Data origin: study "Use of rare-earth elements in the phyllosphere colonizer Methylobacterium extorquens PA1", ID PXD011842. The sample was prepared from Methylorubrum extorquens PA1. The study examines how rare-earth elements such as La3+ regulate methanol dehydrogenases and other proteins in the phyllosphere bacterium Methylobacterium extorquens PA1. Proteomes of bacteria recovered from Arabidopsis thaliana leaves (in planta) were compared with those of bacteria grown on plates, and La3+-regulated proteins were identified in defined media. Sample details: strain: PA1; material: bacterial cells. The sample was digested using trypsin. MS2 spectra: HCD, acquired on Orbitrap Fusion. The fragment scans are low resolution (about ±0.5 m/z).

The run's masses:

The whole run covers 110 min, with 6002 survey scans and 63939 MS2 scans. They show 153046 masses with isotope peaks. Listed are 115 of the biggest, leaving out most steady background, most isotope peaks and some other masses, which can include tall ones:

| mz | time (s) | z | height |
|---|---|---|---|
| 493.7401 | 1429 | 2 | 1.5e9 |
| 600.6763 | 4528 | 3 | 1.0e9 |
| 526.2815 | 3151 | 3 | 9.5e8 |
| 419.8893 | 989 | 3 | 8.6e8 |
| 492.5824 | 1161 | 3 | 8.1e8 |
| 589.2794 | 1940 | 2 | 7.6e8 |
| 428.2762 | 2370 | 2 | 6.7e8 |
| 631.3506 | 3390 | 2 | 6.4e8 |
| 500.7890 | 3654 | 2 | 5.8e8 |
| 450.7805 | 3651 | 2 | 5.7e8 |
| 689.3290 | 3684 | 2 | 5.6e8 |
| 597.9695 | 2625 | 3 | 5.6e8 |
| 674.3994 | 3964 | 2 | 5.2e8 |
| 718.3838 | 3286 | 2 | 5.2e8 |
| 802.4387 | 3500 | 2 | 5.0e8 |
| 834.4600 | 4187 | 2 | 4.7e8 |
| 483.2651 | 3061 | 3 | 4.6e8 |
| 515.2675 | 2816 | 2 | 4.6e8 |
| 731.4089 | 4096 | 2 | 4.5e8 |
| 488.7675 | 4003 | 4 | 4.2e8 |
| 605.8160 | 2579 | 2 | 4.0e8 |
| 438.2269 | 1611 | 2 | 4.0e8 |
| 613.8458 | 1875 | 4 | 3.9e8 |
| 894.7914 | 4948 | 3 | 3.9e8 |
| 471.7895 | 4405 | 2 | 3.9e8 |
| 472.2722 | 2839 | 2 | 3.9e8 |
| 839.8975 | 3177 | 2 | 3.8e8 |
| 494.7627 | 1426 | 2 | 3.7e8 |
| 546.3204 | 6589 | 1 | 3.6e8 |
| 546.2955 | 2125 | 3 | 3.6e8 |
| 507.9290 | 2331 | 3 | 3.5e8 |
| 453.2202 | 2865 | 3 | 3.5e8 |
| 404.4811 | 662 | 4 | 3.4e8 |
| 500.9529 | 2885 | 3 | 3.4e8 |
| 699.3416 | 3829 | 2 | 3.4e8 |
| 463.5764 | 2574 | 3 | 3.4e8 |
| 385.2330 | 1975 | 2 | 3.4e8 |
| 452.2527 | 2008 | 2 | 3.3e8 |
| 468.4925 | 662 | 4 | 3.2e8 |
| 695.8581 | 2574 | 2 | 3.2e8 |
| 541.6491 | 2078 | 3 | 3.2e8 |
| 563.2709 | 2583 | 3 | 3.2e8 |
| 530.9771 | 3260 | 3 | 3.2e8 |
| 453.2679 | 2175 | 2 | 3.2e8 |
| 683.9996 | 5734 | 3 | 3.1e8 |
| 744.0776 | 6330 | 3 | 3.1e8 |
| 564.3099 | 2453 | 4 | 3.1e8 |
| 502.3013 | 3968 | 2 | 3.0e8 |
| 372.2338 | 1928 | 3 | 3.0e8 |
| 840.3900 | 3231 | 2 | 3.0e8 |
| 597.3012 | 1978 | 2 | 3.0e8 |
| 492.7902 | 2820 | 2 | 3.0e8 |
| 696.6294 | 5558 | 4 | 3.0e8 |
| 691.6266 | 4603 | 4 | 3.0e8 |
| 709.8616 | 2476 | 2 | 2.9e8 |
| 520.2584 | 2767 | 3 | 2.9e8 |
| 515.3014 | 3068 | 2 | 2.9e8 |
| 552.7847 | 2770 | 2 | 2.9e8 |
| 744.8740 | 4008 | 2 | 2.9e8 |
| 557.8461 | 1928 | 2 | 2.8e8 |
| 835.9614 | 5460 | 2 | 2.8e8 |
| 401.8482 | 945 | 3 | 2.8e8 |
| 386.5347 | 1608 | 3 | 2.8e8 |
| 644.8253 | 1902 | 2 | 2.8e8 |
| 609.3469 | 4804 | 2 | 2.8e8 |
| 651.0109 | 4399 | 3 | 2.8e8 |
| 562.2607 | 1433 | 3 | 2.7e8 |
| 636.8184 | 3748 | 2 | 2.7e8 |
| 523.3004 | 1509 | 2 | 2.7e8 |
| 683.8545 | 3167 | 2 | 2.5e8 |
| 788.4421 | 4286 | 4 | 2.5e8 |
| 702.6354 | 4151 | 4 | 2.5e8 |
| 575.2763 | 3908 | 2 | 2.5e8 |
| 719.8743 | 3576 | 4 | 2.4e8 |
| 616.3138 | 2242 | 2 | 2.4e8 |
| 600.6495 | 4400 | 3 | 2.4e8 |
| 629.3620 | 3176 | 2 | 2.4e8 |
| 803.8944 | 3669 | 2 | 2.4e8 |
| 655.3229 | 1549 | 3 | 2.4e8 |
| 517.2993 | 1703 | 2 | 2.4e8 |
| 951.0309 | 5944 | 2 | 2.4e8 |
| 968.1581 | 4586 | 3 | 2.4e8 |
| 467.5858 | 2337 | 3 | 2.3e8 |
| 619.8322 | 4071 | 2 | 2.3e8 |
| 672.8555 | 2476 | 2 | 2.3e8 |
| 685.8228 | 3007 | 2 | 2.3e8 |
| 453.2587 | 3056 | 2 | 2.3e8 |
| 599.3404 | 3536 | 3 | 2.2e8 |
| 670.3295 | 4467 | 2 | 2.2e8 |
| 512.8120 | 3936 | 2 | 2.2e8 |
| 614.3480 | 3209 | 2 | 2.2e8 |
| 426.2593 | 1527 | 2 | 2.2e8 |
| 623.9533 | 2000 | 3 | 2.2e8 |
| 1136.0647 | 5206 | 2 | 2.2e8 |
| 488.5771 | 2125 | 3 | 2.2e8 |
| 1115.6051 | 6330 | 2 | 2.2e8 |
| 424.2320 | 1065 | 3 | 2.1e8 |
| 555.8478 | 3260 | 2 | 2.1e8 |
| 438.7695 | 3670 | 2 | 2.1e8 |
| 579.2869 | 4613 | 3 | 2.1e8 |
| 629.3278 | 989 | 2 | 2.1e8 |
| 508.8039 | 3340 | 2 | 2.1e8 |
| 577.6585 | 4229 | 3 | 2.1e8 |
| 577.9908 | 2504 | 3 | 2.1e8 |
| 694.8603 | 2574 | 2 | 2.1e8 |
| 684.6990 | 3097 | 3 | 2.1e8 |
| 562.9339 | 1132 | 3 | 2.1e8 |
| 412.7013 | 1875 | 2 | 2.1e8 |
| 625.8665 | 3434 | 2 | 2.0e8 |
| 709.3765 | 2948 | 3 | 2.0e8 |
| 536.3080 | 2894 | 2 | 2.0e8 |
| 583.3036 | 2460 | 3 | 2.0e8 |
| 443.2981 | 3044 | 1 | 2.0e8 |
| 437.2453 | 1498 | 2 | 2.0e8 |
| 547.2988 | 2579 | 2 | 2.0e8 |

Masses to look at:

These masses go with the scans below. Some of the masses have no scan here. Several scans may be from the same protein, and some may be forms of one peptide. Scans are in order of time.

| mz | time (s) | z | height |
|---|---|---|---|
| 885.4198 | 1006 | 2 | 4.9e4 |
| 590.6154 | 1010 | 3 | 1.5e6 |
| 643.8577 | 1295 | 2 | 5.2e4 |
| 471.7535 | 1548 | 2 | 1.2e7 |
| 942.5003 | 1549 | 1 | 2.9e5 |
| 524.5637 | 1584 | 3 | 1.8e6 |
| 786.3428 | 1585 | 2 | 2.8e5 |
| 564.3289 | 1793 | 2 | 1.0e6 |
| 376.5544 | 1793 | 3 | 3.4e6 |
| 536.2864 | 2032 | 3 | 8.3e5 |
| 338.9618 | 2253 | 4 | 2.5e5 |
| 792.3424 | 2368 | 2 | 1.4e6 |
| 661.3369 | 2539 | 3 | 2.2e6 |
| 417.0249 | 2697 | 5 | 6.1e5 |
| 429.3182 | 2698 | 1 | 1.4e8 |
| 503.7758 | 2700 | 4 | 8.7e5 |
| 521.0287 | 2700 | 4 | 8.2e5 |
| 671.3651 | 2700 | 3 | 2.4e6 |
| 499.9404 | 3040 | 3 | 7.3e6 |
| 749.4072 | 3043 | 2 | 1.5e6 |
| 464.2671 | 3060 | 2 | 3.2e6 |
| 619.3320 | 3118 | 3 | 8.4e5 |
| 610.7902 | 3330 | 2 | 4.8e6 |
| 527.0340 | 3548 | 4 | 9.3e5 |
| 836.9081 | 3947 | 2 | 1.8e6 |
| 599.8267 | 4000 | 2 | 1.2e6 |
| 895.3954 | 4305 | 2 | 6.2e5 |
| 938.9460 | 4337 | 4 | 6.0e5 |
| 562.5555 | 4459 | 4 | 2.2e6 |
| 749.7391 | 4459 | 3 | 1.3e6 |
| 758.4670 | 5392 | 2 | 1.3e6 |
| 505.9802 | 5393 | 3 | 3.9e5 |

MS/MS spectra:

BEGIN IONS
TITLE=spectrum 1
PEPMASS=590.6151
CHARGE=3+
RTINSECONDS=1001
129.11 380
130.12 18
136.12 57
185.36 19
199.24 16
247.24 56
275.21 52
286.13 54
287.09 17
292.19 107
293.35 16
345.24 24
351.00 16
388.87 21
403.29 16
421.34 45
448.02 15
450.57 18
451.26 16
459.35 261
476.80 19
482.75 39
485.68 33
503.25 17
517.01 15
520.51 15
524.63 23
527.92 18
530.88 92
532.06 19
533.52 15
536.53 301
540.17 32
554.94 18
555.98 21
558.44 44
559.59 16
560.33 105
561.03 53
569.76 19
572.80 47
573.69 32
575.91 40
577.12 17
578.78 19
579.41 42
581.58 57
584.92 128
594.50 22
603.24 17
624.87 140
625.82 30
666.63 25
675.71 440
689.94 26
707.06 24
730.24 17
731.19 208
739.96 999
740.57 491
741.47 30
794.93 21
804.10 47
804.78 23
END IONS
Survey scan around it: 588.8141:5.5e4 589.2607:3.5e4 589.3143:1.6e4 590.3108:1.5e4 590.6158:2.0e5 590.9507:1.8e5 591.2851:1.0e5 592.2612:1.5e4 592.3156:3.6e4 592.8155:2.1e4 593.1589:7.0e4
What each peak is: {"345.24": "y3 +IGR", "459.35": "y8²⁺", "560.33": "y10²⁺ +SD", "624.87": "y11²⁺ +E", "675.71": "y12²⁺ +T", "739.96": "y13²⁺ +E", "804.10": "y14²⁺ +K", "536.53": "y14³⁺", "292.19": "b2 +YK", "421.34": "b3 +E", "275.21": "b2-NH3", "731.19": "y13-H2O²⁺ or y13-NH3²⁺"}
Possible sequences:
#1 YKETESDASREEIGR - very high, 99%
Source protein: UvrABC system protein A (uvrA, B7L1B3, Methylorubrum extorquens)

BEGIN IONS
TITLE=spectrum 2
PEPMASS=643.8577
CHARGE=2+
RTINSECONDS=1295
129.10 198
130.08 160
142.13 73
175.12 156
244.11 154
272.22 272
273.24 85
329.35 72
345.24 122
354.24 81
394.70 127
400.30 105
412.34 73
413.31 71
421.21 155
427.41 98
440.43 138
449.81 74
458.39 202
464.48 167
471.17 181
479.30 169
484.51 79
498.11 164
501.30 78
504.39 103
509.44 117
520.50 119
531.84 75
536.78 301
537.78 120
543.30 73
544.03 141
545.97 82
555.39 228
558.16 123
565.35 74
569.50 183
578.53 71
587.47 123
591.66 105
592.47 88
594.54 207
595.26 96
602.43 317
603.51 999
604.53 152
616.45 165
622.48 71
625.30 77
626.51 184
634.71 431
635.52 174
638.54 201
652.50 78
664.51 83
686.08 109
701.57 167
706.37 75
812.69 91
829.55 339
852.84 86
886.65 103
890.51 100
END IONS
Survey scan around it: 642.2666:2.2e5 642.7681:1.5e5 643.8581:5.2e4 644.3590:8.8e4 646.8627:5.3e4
What each peak is: {"175.12": "y1 +R", "345.24": "y3 +AV", "587.47": "y5 +EI", "701.57": "y6 +N", "829.55": "y7 +Q", "536.78": "y9²⁺ +DK", "578.53": "y10-H2O²⁺", "440.43": "y4-H2O or b4-H2O", "458.39": "b4 or y4", "634.71": "p-H2O²⁺"}
Possible sequences:
#1 LTDKQNEIAVR - very high, 99%
Source protein: UvrABC system protein A (uvrA, B7L1B3, Methylorubrum extorquens)

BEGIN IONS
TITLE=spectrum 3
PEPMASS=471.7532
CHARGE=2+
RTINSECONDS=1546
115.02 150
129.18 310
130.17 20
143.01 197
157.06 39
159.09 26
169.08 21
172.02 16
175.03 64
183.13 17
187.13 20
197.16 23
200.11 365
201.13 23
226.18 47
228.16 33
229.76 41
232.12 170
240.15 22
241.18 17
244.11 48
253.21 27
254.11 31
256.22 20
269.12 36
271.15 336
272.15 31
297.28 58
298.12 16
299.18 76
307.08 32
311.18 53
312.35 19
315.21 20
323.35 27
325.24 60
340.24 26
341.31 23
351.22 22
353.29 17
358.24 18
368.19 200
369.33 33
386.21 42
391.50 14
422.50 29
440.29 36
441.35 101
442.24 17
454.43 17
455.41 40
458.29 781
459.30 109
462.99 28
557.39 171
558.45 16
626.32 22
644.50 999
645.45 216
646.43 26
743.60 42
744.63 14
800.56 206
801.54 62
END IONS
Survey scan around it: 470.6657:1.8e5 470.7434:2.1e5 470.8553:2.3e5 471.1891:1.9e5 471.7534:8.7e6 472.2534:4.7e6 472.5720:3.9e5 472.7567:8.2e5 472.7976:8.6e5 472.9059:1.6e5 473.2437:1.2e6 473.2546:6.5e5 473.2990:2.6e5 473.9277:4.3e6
What each peak is: {"175.03": "y1 +R", "232.12": "y2 +G", "458.29": "y4 +PE", "557.39": "y5 +V", "644.50": "y6 +S", "800.56": "y8 +GV", "143.01": "b2 +AA", "200.11": "b3 +G", "299.18": "b4 +V", "386.21": "b5 +S", "157.06": "y1-H2O", "440.29": "y4-H2O", "441.35": "y4-NH3", "626.32": "y6-H2O", "368.19": "b5-H2O", "115.02": "a2", "271.15": "a4", "369.33": "b5-H2O iso1", "442.24": "y4-NH3 iso1", "459.30": "y4 iso1", "558.45": "y5 iso1", "645.45": "y6 iso1", "801.54": "y8 iso1"}
Possible sequences:
#1 AAGVSVPEGR - very high, 99%
Source protein: D-alanine--D-alanine ligase (ddl, A9VWV8, Methylorubrum extorquens)

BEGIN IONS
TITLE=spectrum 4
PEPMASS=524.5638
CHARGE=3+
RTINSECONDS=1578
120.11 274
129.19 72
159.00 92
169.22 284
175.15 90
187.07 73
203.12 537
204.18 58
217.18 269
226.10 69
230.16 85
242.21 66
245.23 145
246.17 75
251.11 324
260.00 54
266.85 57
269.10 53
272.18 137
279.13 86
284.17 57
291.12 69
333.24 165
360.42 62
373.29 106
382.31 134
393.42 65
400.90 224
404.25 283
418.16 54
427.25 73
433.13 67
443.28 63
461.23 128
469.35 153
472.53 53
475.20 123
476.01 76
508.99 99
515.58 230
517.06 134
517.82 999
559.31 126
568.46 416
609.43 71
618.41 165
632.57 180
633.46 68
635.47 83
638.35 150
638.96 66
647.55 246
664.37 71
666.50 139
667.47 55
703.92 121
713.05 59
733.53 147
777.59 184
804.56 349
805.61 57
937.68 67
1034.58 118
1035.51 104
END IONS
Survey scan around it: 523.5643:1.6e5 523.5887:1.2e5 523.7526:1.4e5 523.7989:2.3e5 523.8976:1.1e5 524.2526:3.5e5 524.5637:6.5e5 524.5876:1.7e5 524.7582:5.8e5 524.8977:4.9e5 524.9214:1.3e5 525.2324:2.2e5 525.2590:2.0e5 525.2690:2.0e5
What each peak is: {"175.15": "y1 +R", "360.42": "y3 +GK", "475.20": "y4 +D", "1034.58": "y9", "517.82": "y9²⁺", "568.46": "y10²⁺ +T", "647.55": "y12²⁺ +SA", "713.05": "y13²⁺ +M", "279.13": "b2 +FM", "559.31": "y10-H2O²⁺", "638.35": "y12-H2O²⁺", "703.92": "y13-H2O²⁺", "251.11": "a2", "469.35": "y8²⁺ or b9²⁺", "120.11": "imm(F)"}
Possible sequences:
#1 FMSATPC(+57.02)AAC(+57.02)DGKR - very high, 99%
Source protein: UvrABC system protein A (uvrA, B7L1B3, Methylorubrum extorquens)

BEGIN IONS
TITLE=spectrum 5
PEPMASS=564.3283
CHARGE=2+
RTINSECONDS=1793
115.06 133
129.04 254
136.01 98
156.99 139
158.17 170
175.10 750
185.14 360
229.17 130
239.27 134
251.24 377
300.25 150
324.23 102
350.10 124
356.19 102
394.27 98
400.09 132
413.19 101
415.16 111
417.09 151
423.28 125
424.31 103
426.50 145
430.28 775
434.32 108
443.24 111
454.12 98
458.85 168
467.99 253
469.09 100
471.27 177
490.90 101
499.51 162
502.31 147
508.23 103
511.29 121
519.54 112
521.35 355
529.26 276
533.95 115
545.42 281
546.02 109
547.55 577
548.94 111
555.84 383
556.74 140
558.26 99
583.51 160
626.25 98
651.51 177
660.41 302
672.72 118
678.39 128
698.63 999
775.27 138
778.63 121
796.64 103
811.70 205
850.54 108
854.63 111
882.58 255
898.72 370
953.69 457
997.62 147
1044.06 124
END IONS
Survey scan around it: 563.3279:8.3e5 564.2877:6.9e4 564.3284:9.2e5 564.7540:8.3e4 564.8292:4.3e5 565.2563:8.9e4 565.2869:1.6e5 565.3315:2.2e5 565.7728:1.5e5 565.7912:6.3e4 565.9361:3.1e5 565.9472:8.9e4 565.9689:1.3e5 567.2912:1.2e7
What each peak is: {"175.10": "y1 +R", "430.28": "y4 +IAA", "545.42": "y5 +D", "660.41": "y6 +D", "583.51": "b5", "698.63": "b6 +D", "811.70": "b7 +I", "882.58": "b8 +A", "953.69": "b9 +A", "158.17": "y1-NH3", "229.17": "y2-NH3", "300.25": "y3-NH3", "997.62": "y9-NH3", "185.14": "a2"}
Possible sequences:
#1 IVVRDDIAAR - very high, 99%
Source protein: UvrABC system protein A (uvrA, B7L1B3, Methylorubrum extorquens)

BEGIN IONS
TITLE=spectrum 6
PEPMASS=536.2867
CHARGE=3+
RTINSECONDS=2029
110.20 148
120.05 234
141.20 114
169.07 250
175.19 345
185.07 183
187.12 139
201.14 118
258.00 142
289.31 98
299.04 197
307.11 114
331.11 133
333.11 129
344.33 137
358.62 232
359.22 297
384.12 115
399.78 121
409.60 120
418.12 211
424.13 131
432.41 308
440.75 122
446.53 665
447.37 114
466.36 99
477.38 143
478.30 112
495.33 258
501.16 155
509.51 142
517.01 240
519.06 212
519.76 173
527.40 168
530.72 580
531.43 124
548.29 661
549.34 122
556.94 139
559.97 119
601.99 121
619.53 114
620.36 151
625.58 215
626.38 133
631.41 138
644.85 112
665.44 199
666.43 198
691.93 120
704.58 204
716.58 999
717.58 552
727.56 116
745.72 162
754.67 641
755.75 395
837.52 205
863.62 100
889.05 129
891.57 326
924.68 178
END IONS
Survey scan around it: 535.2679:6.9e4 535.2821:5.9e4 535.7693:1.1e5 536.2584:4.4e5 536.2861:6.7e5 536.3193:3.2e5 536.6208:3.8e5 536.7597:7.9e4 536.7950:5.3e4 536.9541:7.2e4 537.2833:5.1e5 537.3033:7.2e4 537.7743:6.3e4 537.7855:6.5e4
What each peak is: {"175.19": "y1 +R", "619.53": "y5", "716.58": "y6 +P", "625.58": "b6", "754.67": "b7 +E", "891.57": "b8 +H", "446.53": "b8²⁺", "548.29": "y4 or y9²⁺", "110.20": "imm(H)", "120.05": "imm(F)", "717.58": "y6 iso1", "755.75": "b7 iso1"}
Possible sequences:
#1 RLNGALEHPAPFER - very high, 99%
Source protein: UvrABC system protein A (uvrA, B7L1B3, Methylorubrum extorquens)

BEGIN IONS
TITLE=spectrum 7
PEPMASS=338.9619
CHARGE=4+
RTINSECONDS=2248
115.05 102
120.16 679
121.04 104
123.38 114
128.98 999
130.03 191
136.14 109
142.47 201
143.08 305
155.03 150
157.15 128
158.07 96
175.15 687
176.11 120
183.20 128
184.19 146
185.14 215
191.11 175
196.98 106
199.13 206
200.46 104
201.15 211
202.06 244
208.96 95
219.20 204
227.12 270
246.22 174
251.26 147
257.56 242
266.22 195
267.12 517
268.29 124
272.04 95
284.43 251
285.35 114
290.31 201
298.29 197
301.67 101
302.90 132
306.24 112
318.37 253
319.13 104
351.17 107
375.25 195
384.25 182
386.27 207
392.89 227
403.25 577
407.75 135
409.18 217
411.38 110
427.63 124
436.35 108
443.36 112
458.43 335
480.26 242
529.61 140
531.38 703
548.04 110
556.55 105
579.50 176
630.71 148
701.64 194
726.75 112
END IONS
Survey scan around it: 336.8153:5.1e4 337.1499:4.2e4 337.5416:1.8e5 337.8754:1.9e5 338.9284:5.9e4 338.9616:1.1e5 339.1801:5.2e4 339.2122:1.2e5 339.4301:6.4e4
What each peak is: {"175.15": "y1 +R", "290.31": "y2 +D", "403.25": "y3 +I", "531.38": "y4 +K", "351.17": "y6²⁺ +AV", "407.75": "y7²⁺ +L", "443.36": "y8²⁺ +A", "556.55": "y10²⁺ +PE"}
Possible sequences:
#1 LKPEALAVKIDR - very high, 99%
Source protein: UvrABC system protein A (uvrA, B7L1B3, Methylorubrum extorquens)

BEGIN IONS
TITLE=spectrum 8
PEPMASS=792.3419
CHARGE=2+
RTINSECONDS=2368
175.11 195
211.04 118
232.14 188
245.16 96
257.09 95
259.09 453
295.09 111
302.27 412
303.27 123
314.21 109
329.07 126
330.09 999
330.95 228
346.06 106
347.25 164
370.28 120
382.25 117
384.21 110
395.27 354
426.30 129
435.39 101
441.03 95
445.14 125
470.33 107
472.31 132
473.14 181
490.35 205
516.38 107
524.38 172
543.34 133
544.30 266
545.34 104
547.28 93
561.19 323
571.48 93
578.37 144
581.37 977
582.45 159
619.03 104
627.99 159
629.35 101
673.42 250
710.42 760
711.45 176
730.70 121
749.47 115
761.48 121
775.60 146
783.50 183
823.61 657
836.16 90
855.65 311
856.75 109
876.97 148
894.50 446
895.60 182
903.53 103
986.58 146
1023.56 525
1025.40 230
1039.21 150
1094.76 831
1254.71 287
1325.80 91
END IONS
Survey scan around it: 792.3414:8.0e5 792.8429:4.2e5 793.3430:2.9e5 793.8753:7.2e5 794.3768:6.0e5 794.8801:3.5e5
What each peak is: {"175.11": "y1 +R", "395.27": "y3 +GY", "524.38": "y4 +E", "581.37": "y5 +G", "710.42": "y6 +E", "823.61": "y7 +L", "894.50": "y8 +A", "1023.56": "y9 +E", "1094.76": "y10 +A", "1254.71": "y11 +C(+57.02)", "627.99": "y11²⁺", "1325.80": "y12 +A", "259.09": "b3 +SGN", "330.09": "b4 +A", "490.35": "b5 +C(+57.02)", "561.19": "b6 +A", "761.48": "b8 +EA", "472.31": "b5-H2O", "473.14": "b5-NH3", "543.34": "b6-H2O", "544.30": "b6-NH3", "673.42": "b7-NH3", "986.58": "b10-NH3", "302.27": "a4", "783.50": "p-H2O²⁺", "545.34": "b6-NH3 iso1", "582.45": "y5 iso1", "711.45": "y6 iso1", "895.60": "y8 iso1"}
Possible sequences:
#1 SGNAC(+57.02)AEALEGEGYR - very high, 99%
Source protein: D-alanine--D-alanine ligase (ddl, A9VWV8, Methylorubrum extorquens)

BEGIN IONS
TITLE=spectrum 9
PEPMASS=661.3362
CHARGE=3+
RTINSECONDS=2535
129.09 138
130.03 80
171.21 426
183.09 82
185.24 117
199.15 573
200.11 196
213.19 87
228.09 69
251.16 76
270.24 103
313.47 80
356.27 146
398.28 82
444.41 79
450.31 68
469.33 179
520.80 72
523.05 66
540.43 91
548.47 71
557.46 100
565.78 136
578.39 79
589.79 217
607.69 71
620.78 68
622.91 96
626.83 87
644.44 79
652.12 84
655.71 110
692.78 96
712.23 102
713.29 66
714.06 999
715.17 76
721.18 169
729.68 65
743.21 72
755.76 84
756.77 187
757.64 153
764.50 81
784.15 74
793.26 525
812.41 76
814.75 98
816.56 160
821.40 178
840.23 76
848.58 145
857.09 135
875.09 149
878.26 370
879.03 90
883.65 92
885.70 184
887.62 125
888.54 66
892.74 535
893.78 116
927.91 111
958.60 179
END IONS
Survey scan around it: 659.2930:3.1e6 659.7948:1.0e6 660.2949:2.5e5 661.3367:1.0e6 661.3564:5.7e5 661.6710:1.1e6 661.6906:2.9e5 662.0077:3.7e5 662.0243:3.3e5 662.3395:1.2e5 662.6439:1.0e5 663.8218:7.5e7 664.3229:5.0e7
What each peak is: {"557.46": "y5", "816.56": "y8 +STA", "887.62": "y9 +A", "958.60": "y10 +A", "714.06": "y14²⁺", "793.26": "y16²⁺ +GT", "857.09": "y17²⁺ +Q", "892.74": "y18²⁺ +A", "199.15": "b2 +VV", "270.24": "b3 +A", "398.28": "b4 +Q", "548.47": "b11²⁺", "784.15": "y16-H2O²⁺", "171.21": "a2", "764.50": "y15²⁺ or b8-H2O", "883.65": "y18-H2O²⁺ or a9", "655.71": "p-H2O³⁺", "888.54": "y9 iso1"}
Possible sequences:
#1 VVAQGTPEEIAASTASHTGR - very high, 99%
Source protein: UvrABC system protein A (uvrA, B7L1B3, Methylorubrum extorquens)

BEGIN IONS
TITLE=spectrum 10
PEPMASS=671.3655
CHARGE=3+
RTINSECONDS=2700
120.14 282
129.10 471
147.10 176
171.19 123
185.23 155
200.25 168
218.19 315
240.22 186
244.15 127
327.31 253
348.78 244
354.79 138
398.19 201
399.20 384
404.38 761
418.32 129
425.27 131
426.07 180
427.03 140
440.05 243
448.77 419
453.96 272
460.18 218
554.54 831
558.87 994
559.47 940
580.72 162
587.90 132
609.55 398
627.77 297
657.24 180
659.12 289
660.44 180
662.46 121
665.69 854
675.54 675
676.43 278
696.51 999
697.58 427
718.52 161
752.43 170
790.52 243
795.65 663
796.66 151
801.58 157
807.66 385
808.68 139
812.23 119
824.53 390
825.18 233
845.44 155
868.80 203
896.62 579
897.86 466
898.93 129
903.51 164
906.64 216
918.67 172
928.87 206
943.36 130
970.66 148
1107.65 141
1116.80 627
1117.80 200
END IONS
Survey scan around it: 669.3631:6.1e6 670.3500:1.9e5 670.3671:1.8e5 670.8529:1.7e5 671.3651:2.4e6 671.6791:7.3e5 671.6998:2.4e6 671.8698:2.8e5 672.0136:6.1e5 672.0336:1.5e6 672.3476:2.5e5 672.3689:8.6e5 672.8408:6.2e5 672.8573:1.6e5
What each peak is: {"147.10": "y1 +K", "218.19": "y2 +A", "675.54": "y7", "790.52": "y8 +D", "918.67": "y9 +K", "460.18": "y9²⁺", "1116.80": "y11 +PT", "558.87": "y11²⁺", "609.55": "y12²⁺ +T", "659.12": "y13²⁺ +V", "807.66": "y16²⁺ +PAE", "928.87": "y18²⁺ +LE", "399.20": "b3 +RLE", "696.51": "b6 +PAE", "348.78": "b6²⁺", "795.65": "b7 +V", "896.62": "b8 +T", "448.77": "b8²⁺", "824.53": "b16²⁺", "418.32": "y4-H2O", "660.44": "b12-H2O²⁺", "129.10": "a1 or y1-H2O", "200.25": "b3²⁺ or y2-H2O", "440.05": "y13³⁺ or b8-H2O²⁺", "665.69": "p-H2O³⁺", "120.14": "imm(F)", "676.43": "y7 iso1", "697.58": "b6 iso1", "796.66": "b7 iso1", "1117.80": "y11 iso1"}
Possible sequences:
#1 RLEPAEVTPTKDPAAAFAK - very high, 99%
Source protein: Uncharacterized protein (BK022_18835, A0A1S1P4F2, Methylorubrum extorquens)

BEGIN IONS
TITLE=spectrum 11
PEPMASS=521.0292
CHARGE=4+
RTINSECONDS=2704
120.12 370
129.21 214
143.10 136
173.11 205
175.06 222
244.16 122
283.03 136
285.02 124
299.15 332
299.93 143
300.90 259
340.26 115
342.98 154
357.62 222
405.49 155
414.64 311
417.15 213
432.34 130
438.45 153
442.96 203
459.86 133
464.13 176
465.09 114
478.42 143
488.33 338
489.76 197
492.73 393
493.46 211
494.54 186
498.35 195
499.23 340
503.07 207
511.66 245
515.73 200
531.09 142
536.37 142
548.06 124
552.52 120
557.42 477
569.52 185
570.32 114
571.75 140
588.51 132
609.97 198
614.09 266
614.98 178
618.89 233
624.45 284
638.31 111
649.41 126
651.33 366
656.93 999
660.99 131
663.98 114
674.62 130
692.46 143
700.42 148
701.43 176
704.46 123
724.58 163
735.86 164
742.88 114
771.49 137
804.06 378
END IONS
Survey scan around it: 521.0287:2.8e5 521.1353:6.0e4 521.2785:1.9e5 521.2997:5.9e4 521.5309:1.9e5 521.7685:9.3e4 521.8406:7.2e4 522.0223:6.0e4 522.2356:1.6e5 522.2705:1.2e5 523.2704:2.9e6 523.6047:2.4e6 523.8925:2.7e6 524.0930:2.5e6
What each peak is: {"175.06": "y1 +R", "432.34": "y3 +KE", "700.42": "y5 +MH", "771.49": "y6 +A", "557.42": "y10²⁺", "614.09": "y11²⁺ +L", "804.06": "y15²⁺", "656.93": "y18³⁺ +PYT", "442.96": "y7²⁺ or y12³⁺"}
Possible sequences:
#1 IPYTHSGVLASALAMHKER - very high, 99%
Source protein: D-alanine--D-alanine ligase (ddl, A9VWV8, Methylorubrum extorquens)

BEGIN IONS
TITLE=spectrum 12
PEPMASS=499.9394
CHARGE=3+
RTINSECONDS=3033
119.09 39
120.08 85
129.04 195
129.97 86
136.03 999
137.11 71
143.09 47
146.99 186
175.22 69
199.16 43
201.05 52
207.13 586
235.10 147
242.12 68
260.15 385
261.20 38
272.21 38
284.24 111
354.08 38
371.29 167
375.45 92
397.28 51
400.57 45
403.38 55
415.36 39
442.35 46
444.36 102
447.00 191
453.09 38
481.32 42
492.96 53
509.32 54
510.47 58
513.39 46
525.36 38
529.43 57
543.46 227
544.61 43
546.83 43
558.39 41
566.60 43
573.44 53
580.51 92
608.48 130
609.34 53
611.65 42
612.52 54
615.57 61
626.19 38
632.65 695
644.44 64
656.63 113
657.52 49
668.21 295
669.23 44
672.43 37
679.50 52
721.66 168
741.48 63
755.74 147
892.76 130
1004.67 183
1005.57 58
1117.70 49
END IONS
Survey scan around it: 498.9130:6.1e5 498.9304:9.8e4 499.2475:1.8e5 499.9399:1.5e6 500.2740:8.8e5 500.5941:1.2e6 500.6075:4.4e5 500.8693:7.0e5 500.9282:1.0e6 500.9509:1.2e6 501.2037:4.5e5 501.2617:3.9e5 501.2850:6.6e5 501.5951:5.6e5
What each peak is: {"260.15": "y2 +LK", "375.45": "y3 +D", "543.46": "y5 +PA", "656.63": "y6 +L", "755.74": "y7 +V", "892.76": "y8 +H", "447.00": "y8²⁺", "632.65": "y13²⁺", "668.21": "y14²⁺ +A", "235.10": "b2 +YA", "207.13": "a2", "146.99": "b3²⁺ or y1", "136.03": "imm(Y)", "544.61": "y5 iso1", "657.52": "y6 iso1"}
Possible sequences:
#1 YAGGGSIHVLPADLK - very high, 99%
Source protein: D-alanine--D-alanine ligase (ddl, A9VWV8, Methylorubrum extorquens)

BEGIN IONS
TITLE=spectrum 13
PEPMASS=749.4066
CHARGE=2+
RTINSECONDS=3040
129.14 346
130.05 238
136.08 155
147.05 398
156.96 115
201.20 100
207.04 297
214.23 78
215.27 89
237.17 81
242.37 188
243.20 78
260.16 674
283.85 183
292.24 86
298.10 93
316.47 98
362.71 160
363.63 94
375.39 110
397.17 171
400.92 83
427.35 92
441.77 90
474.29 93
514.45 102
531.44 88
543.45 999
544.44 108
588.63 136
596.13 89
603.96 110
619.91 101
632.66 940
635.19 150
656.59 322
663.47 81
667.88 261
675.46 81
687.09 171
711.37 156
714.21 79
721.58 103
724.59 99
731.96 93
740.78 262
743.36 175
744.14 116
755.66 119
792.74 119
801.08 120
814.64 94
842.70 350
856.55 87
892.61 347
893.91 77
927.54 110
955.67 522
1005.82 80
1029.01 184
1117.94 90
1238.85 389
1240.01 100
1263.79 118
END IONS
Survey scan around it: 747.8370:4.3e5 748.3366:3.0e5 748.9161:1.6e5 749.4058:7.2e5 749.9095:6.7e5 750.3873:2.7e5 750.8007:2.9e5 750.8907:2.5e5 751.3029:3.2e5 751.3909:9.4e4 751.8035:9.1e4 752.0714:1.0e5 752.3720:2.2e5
Same neutral mass as scan 12, in a different charge state and at about the same time. Recurring here: that scan's y2, y3, y5, y6, y7, y8 and y13²⁺.
What each peak is: {"147.05": "y1 +K", "260.16": "y2 +L", "375.39": "y3 +D", "543.45": "y5 +PA", "656.59": "y6 +L", "755.66": "y7 +V", "892.61": "y8 +H", "1005.82": "y9 +I", "603.96": "y12²⁺ +GGS", "1263.79": "y13 +G", "632.66": "y13²⁺", "292.24": "b3 +YAG", "743.36": "b8", "842.70": "b9 +V", "955.67": "b10 +L", "1238.85": "b13 +PAD", "129.14": "y1-H2O", "242.37": "y2-H2O", "207.04": "a2", "740.78": "p-H2O²⁺", "544.44": "y5 iso1", "1240.01": "b13 iso1"}
Possible sequences:
#1 YAGGGSIHVLPADLK - very high, 99%
Source protein: D-alanine--D-alanine ligase (ddl, A9VWV8, Methylorubrum extorquens)

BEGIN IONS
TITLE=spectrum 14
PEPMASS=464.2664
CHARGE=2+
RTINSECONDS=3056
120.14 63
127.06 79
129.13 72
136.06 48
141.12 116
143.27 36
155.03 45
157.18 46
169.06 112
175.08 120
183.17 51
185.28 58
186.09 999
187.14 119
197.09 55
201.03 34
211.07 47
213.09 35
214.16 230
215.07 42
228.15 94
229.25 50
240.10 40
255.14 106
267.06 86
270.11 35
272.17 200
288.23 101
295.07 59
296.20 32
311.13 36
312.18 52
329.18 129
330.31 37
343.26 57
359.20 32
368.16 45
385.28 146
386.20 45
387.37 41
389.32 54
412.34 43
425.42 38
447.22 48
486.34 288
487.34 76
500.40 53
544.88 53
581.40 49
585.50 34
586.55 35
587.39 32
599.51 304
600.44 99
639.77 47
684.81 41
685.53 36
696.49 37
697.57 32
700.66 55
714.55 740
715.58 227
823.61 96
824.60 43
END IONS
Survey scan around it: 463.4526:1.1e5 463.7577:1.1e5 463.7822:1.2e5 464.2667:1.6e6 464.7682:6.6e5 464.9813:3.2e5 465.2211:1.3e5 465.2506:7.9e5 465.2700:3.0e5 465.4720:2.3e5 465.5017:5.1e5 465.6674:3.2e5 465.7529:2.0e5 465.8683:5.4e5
What each peak is: {"175.08": "y1 +R", "272.17": "y2 +P", "385.28": "y3 +I", "486.34": "y4 +T", "599.51": "y5 +L", "714.55": "y6 +D", "214.16": "b2 +NV", "329.18": "b3 +D", "157.18": "y1-H2O", "255.14": "y2-NH3", "581.40": "y5-H2O", "696.49": "y6-H2O", "197.09": "b2-NH3", "311.13": "b3-H2O", "312.18": "b3-NH3", "186.09": "a2", "386.20": "y3 iso1", "487.34": "y4 iso1", "600.44": "y5 iso1", "715.58": "y6 iso1"}
Possible sequences:
#1 NVDLTIPR - very high, 99%
Source protein: UvrABC system protein A (uvrA, B7L1B3, Methylorubrum extorquens)

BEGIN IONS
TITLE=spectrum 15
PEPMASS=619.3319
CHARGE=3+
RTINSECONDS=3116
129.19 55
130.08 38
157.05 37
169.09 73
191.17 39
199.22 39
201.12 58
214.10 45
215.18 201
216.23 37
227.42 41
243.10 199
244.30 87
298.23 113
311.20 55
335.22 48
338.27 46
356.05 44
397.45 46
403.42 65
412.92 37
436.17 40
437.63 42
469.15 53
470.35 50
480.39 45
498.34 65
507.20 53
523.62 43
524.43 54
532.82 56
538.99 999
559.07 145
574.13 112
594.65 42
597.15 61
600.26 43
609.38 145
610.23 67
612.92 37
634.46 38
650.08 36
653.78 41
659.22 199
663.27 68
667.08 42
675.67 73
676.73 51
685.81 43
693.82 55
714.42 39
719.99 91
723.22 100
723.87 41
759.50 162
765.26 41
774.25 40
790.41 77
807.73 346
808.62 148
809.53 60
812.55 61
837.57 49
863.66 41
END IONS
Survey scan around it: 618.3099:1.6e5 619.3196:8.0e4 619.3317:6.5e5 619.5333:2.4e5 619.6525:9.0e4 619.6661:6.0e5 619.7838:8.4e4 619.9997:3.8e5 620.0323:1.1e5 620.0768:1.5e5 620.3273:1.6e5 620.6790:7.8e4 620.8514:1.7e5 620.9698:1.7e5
Against scan 10, this peptide measures about 156.10 Da lighter. Recurring here: that scan's y8, y11²⁺, y12²⁺, y13²⁺ and y16²⁺. Shifted by that mass: scan 10's b3 to 243.10 (b2 here).
What each peak is: {"436.17": "y4", "507.20": "y5 +A", "790.41": "y8 +DPA", "559.07": "y11²⁺ +PTK", "609.38": "y12²⁺ +T", "659.22": "y13²⁺ +V", "723.22": "y14²⁺ +E", "807.73": "y16²⁺ +PA", "538.99": "y16³⁺", "243.10": "b2 +LE", "837.57": "b8", "215.18": "a2"}
Possible sequences:
#1 LEPAEVTPTKDPAAAFAK - very high, 99%
Source protein: Uncharacterized protein (BK022_18835, A0A1S1P4F2, Methylorubrum extorquens)

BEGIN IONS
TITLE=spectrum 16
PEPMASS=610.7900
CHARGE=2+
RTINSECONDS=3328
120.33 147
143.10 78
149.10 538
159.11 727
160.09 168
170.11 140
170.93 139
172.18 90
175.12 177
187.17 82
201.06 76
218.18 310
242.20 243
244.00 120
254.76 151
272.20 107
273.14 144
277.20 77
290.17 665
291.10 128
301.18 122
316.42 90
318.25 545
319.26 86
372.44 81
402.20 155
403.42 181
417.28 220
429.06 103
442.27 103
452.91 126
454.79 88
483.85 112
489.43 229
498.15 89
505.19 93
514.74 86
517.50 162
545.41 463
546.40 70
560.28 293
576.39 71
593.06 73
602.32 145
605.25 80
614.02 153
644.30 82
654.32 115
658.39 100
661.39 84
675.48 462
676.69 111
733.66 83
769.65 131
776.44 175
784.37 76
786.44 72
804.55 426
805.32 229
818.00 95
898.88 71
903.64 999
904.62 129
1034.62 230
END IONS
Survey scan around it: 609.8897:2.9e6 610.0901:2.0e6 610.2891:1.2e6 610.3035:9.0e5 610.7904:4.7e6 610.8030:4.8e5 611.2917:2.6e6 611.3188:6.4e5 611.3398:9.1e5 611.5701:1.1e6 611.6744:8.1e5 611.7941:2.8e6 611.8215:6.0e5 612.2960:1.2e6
What each peak is: {"175.12": "y1 +R", "489.43": "y4 +SLN", "560.28": "y5 +A", "675.48": "y6 +D", "804.55": "y7 +E", "903.64": "y8 +V", "1034.62": "y9 +M", "318.25": "b2 +WM", "417.28": "b3 +V", "546.40": "b4 +E", "661.39": "b5 +D", "272.20": "y2-NH3", "658.39": "y6-NH3", "786.44": "y7-H2O", "290.17": "a2", "904.62": "y8 iso1"}
Possible sequences:
#1 WMVEDASLNR - very high, 99%
Source protein: D-alanine--D-alanine ligase (ddl, A9VWV8, Methylorubrum extorquens)

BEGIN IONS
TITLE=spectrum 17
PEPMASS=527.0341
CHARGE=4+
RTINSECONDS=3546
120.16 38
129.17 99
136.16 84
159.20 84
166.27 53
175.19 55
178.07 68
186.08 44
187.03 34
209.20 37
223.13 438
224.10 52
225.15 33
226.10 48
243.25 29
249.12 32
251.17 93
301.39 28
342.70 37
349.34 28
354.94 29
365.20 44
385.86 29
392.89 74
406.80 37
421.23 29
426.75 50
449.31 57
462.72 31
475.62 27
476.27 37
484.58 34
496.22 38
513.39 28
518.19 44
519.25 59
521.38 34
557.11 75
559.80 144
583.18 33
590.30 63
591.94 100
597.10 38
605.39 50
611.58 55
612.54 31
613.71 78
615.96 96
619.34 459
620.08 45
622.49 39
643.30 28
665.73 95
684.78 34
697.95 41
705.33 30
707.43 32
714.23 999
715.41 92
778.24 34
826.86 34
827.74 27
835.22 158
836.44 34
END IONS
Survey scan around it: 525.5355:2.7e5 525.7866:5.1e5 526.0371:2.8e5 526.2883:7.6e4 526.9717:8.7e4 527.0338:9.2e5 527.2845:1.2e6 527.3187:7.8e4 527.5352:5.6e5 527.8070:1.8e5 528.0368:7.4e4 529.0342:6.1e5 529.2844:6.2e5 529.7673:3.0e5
What each peak is: {"175.19": "y1 +R", "591.94": "y10²⁺", "665.73": "y11²⁺ +F", "714.23": "y12²⁺ +P", "835.22": "y14²⁺ +NK", "619.34": "y16³⁺ +SV", "251.17": "b2 +SY", "223.13": "a2", "120.16": "imm(F)", "136.16": "imm(Y)"}
Possible sequences:
#1 SYSVNKPFEGVIPNLERR - very high, 99%
Source protein: UvrABC system protein A (uvrA, B7L1B3, Methylorubrum extorquens)

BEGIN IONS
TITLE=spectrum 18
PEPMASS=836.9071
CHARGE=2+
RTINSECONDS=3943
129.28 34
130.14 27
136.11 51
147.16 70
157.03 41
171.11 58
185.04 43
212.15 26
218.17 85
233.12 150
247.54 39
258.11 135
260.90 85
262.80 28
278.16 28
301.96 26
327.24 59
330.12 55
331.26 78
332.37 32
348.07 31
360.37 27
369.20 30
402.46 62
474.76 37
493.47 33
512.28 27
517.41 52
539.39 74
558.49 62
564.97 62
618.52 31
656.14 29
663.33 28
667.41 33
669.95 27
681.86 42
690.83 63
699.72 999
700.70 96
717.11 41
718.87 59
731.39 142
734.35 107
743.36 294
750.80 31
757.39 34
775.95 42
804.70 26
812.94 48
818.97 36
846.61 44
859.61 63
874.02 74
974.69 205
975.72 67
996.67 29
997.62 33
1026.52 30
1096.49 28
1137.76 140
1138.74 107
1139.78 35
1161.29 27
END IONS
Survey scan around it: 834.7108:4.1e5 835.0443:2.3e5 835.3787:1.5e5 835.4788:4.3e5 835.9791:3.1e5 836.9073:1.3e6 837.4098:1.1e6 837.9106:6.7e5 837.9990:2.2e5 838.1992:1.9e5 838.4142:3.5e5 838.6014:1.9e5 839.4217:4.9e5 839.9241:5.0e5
What each peak is: {"147.16": "y1 +K", "218.17": "y2 +A", "331.26": "y3 +L", "402.46": "y4 +A", "517.41": "y5 +D", "731.39": "y7 +TL", "859.61": "y8 +Q", "974.69": "y9 +D", "1137.76": "y10 +Y", "699.72": "y12²⁺ +PY", "743.36": "y13²⁺ +S", "129.28": "y1-H2O", "171.11": "b2-H2O", "258.11": "b3-H2O", "1026.52": "b9-NH3", "136.11": "imm(Y)", "975.72": "y9 iso1", "1138.74": "y10 iso1"}
Possible sequences:
#1 STSPYYDQTLDALAK - very high, 99%
Source protein: UvrABC system protein A (uvrA, B7L1B3, Methylorubrum extorquens)

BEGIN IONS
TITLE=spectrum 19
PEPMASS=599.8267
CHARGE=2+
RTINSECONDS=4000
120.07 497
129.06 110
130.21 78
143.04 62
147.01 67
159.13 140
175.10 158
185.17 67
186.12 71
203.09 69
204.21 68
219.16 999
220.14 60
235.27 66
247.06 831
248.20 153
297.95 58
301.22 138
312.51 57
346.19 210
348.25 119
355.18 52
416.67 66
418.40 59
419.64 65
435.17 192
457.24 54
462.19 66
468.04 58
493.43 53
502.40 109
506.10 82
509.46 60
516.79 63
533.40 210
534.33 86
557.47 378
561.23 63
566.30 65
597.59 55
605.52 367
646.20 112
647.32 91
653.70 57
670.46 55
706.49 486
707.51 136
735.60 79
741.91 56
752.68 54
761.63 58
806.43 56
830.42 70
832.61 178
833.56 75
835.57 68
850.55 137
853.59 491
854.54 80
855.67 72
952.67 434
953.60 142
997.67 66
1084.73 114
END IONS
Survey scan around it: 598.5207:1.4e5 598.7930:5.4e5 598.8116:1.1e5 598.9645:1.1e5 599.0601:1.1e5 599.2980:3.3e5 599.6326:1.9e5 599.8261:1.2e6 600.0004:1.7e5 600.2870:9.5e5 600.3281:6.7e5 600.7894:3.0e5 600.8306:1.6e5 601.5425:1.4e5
What each peak is: {"147.01": "y1 +K", "348.25": "y4 +GSG", "435.17": "y5 +S", "605.52": "y7 +GL", "706.49": "y8 +T", "853.59": "y9 +F", "952.67": "y10 +V", "247.06": "b2 +FV", "346.19": "b3 +V", "493.43": "b4 +F", "129.06": "y1-H2O", "186.12": "y2-H2O", "835.57": "y9-H2O", "219.16": "a2", "566.30": "a5", "707.51": "y8 iso1", "854.54": "y9 iso1", "953.60": "y10 iso1"}
Possible sequences:
#1 FVVFTGLSGSGK - very high, 99%
Source protein: UvrABC system protein A (uvrA, B7L1B3, Methylorubrum extorquens)

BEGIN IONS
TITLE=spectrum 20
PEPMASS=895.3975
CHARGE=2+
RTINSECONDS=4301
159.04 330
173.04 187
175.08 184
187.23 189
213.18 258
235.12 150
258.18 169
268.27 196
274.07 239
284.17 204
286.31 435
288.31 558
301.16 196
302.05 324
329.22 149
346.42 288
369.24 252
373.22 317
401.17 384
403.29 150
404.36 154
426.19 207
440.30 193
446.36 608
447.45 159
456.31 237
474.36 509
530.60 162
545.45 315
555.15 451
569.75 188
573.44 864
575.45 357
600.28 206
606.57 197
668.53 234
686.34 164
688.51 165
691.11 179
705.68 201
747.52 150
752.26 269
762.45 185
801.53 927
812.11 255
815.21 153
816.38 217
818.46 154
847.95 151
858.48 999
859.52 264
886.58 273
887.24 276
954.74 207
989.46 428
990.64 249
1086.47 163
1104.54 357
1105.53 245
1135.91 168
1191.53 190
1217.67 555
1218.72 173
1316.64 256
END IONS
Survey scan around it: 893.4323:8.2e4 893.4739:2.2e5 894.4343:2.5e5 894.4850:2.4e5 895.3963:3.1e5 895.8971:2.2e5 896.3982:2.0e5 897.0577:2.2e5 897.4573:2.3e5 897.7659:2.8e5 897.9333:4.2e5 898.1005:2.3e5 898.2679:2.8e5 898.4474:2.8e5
What each peak is: {"346.42": "y4", "575.45": "y7 +GGD", "401.17": "y9²⁺ +PE", "858.48": "y10 +G", "989.46": "y11 +M", "1104.54": "y12 +D", "1217.67": "y13 +I", "1316.64": "y14 +V", "752.26": "y15²⁺ +W", "288.31": "b3 +TAD", "474.36": "b4 +W", "573.44": "b5 +V", "329.22": "y4-NH3", "456.31": "b4-H2O", "668.53": "b6-H2O", "446.36": "a4", "545.45": "a5", "686.34": "y8-H2O or b6", "801.53": "y9 or b7", "886.58": "p-H2O²⁺", "159.04": "imm(W)", "859.52": "y10 iso1", "990.64": "y11 iso1", "1105.53": "y12 iso1", "1218.72": "y13 iso1"}
Possible sequences:
#1 TADWVIDMGPEGGDGGGR - very high, 99%
Source protein: UvrABC system protein A (uvrA, B7L1B3, Methylorubrum extorquens)

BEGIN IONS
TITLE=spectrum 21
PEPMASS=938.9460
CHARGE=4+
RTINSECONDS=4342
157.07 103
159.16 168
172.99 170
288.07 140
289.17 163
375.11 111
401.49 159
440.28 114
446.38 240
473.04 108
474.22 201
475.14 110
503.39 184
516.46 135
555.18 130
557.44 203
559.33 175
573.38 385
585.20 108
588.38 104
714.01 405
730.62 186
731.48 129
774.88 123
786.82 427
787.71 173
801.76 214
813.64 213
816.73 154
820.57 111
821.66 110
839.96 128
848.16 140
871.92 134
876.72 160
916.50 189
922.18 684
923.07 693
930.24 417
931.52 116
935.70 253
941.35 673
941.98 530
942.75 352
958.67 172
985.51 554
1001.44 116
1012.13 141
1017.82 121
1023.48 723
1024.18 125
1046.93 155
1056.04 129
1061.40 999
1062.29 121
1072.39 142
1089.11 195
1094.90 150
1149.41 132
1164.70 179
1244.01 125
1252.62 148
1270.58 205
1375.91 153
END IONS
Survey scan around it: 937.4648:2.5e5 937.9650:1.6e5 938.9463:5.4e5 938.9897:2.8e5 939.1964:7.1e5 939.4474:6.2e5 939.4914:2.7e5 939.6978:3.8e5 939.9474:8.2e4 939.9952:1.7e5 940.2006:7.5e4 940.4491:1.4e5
Compared with scan 9, the neutral mass is about 1770.77 Da heavier. Shared peaks include that scan's y5, y8 and y10.
What each peak is: {"557.44": "y5", "816.73": "y8 +STA", "958.67": "y10 +AA", "941.98": "y19²⁺", "922.18": "y29³⁺", "941.35": "y30³⁺ +G", "1023.48": "y32³⁺ +DM", "288.07": "b3 +TAD", "474.22": "b4 +W", "573.38": "b5 +V", "985.51": "b20²⁺", "1012.13": "b21-H2O²⁺", "159.16": "imm(W)"}
Possible sequences:
#1 TADWVIDMGPEGGDGGGRVVAQGTPEEIAASTASHTGR - high, 90%
Source protein: UvrABC system protein A (uvrA, B7L1B3, Methylorubrum extorquens)

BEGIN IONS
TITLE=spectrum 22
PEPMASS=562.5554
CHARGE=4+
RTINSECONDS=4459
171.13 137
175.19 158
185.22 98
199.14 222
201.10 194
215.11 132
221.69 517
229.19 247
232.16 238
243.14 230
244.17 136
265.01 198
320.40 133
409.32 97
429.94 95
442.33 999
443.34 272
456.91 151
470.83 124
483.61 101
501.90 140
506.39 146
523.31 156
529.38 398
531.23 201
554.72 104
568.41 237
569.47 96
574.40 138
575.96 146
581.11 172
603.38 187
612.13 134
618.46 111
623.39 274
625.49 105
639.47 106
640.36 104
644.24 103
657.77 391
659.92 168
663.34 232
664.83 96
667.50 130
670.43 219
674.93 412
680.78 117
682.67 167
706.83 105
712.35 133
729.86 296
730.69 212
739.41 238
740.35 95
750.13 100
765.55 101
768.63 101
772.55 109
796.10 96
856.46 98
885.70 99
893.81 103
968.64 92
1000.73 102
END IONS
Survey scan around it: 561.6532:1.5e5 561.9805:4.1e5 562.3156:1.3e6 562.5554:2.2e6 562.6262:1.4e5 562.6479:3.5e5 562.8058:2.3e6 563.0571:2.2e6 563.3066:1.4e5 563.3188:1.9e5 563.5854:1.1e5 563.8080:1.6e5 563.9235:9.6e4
What each peak is: {"175.19": "y1 +R", "232.16": "y2 +G", "442.33": "y4 +PI", "221.69": "y4²⁺", "529.38": "y5 +S", "772.55": "y7 +DQ", "243.14": "b2 +IE", "796.10": "b14²⁺", "215.11": "a2 or y2-NH3", "443.34": "y4 iso1"}
Possible sequences:
#1 IEGLEHLDKVIDIDQSPIGR - very high, 99%
Source protein: UvrABC system protein A (uvrA, B7L1B3, Methylorubrum extorquens)

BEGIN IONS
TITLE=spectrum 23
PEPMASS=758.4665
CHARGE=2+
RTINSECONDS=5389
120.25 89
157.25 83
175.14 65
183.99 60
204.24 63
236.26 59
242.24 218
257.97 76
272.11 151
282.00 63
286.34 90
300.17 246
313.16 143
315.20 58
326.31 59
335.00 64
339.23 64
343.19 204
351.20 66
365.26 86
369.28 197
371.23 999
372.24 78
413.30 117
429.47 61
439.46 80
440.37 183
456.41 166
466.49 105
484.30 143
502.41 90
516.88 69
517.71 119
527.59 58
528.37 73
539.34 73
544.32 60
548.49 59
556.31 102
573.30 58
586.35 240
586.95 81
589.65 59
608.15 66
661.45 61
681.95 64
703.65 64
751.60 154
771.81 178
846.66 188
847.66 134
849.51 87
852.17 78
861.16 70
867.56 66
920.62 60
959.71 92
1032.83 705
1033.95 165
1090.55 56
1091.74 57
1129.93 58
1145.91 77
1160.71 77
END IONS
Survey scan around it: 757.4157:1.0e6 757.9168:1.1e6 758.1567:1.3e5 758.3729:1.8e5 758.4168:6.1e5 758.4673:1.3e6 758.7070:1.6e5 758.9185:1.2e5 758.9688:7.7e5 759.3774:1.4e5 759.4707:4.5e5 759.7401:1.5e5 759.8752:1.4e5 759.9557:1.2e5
What each peak is: {"175.14": "y1 +R", "369.28": "y3 +PP", "440.37": "y4 +A", "539.34": "y5 +V", "751.60": "y7 +IV", "1032.83": "y10 +PAL", "516.88": "y10²⁺", "1145.91": "y11 +I", "300.17": "b3 +IAD", "371.23": "b4 +A", "484.30": "b5 +I", "351.20": "y3-H2O", "959.71": "b10-H2O", "343.19": "a4", "456.41": "a5", "157.25": "a2 or y1-H2O", "272.11": "a3 or y2", "372.24": "b4 iso1", "1033.95": "y10 iso1"}
Possible sequences:
#1 IADAIPALIVVAPPR - very high, 99%
Source protein: Host cell attachment protein (BK022_07055, A0A1S1P7E1, Methylorubrum extorquens)

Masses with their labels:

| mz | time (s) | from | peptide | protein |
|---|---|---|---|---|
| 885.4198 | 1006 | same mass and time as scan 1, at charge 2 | YKETESDASREEIGR | uvrA |
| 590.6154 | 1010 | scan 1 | YKETESDASREEIGR | uvrA |
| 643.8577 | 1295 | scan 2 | LTDKQNEIAVR | uvrA |
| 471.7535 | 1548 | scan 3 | AAGVSVPEGR | ddl |
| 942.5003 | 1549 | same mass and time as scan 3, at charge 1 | AAGVSVPEGR | ddl |
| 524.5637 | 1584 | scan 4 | FMSATPC(+57.02)AAC(+57.02)DGKR | uvrA |
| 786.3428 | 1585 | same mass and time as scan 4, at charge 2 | FMSATPC(+57.02)AAC(+57.02)DGKR | uvrA |
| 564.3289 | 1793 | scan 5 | IVVRDDIAAR | uvrA |
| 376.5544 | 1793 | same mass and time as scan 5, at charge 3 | IVVRDDIAAR | uvrA |
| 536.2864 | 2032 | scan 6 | RLNGALEHPAPFER | uvrA |
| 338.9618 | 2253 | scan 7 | LKPEALAVKIDR | uvrA |
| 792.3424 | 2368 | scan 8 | SGNAC(+57.02)AEALEGEGYR | ddl |
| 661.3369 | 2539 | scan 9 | VVAQGTPEEIAASTASHTGR | uvrA |
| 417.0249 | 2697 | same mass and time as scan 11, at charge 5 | IPYTHSGVLASALAMHKER | ddl |
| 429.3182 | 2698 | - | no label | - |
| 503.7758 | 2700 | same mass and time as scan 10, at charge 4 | RLEPAEVTPTKDPAAAFAK | Uncharacterized protein (A0A1S1P4F2) |
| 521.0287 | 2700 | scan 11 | IPYTHSGVLASALAMHKER | ddl |
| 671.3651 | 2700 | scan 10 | RLEPAEVTPTKDPAAAFAK | Uncharacterized protein (A0A1S1P4F2) |
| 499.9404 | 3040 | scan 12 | YAGGGSIHVLPADLK | ddl |
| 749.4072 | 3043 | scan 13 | YAGGGSIHVLPADLK | ddl |
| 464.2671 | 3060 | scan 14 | NVDLTIPR | uvrA |
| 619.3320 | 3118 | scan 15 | LEPAEVTPTKDPAAAFAK | Uncharacterized protein (A0A1S1P4F2) |
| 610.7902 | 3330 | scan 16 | WMVEDASLNR | ddl |
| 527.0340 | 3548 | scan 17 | SYSVNKPFEGVIPNLERR | uvrA |
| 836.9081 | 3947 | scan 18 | STSPYYDQTLDALAK | uvrA |
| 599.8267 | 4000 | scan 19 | FVVFTGLSGSGK | uvrA |
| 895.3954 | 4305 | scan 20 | TADWVIDMGPEGGDGGGR | uvrA |
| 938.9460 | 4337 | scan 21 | TADWVIDMGPEGGDGGGRVVAQGTPEEIAASTASHTGR | uvrA |
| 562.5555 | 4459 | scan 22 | IEGLEHLDKVIDIDQSPIGR | uvrA |
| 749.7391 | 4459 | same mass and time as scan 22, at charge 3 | IEGLEHLDKVIDIDQSPIGR | uvrA |
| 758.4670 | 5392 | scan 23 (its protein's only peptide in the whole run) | IADAIPALIVVAPPR | Host cell attachment protein (A0A1S1P7E1) (rests on one peptide) |
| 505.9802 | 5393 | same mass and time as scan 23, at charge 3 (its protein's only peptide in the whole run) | IADAIPALIVVAPPR | Host cell attachment protein (A0A1S1P7E1) (rests on one peptide) |

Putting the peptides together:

- Scans 1, 2, 4, 5, 6, 7, 9, 14, 17, 18, 19, 20, 21 and 22: 14 peptides of UvrABC system protein A (uvrA, B7L1B3, Methylorubrum extorquens). These scans cover residues 56-63, 66-77, 247-256, 356-370, 410-468, 493-503, 705-738 and 940-977 of its 1025 residues.
- Scans 3, 8, 11, 12, 13 and 16: 5 peptides of D-alanine--D-alanine ligase (ddl, A9VWV8, Methylorubrum extorquens). These scans cover residues 22-36, 81-99, 106-115, 210-224 and 298-307 of its 307 residues.
- Scans 10 and 15: 2 peptides of Uncharacterized protein (BK022_18835, A0A1S1P4F2, Methylorubrum extorquens). These scans cover residues 166-184 of its 361 residues.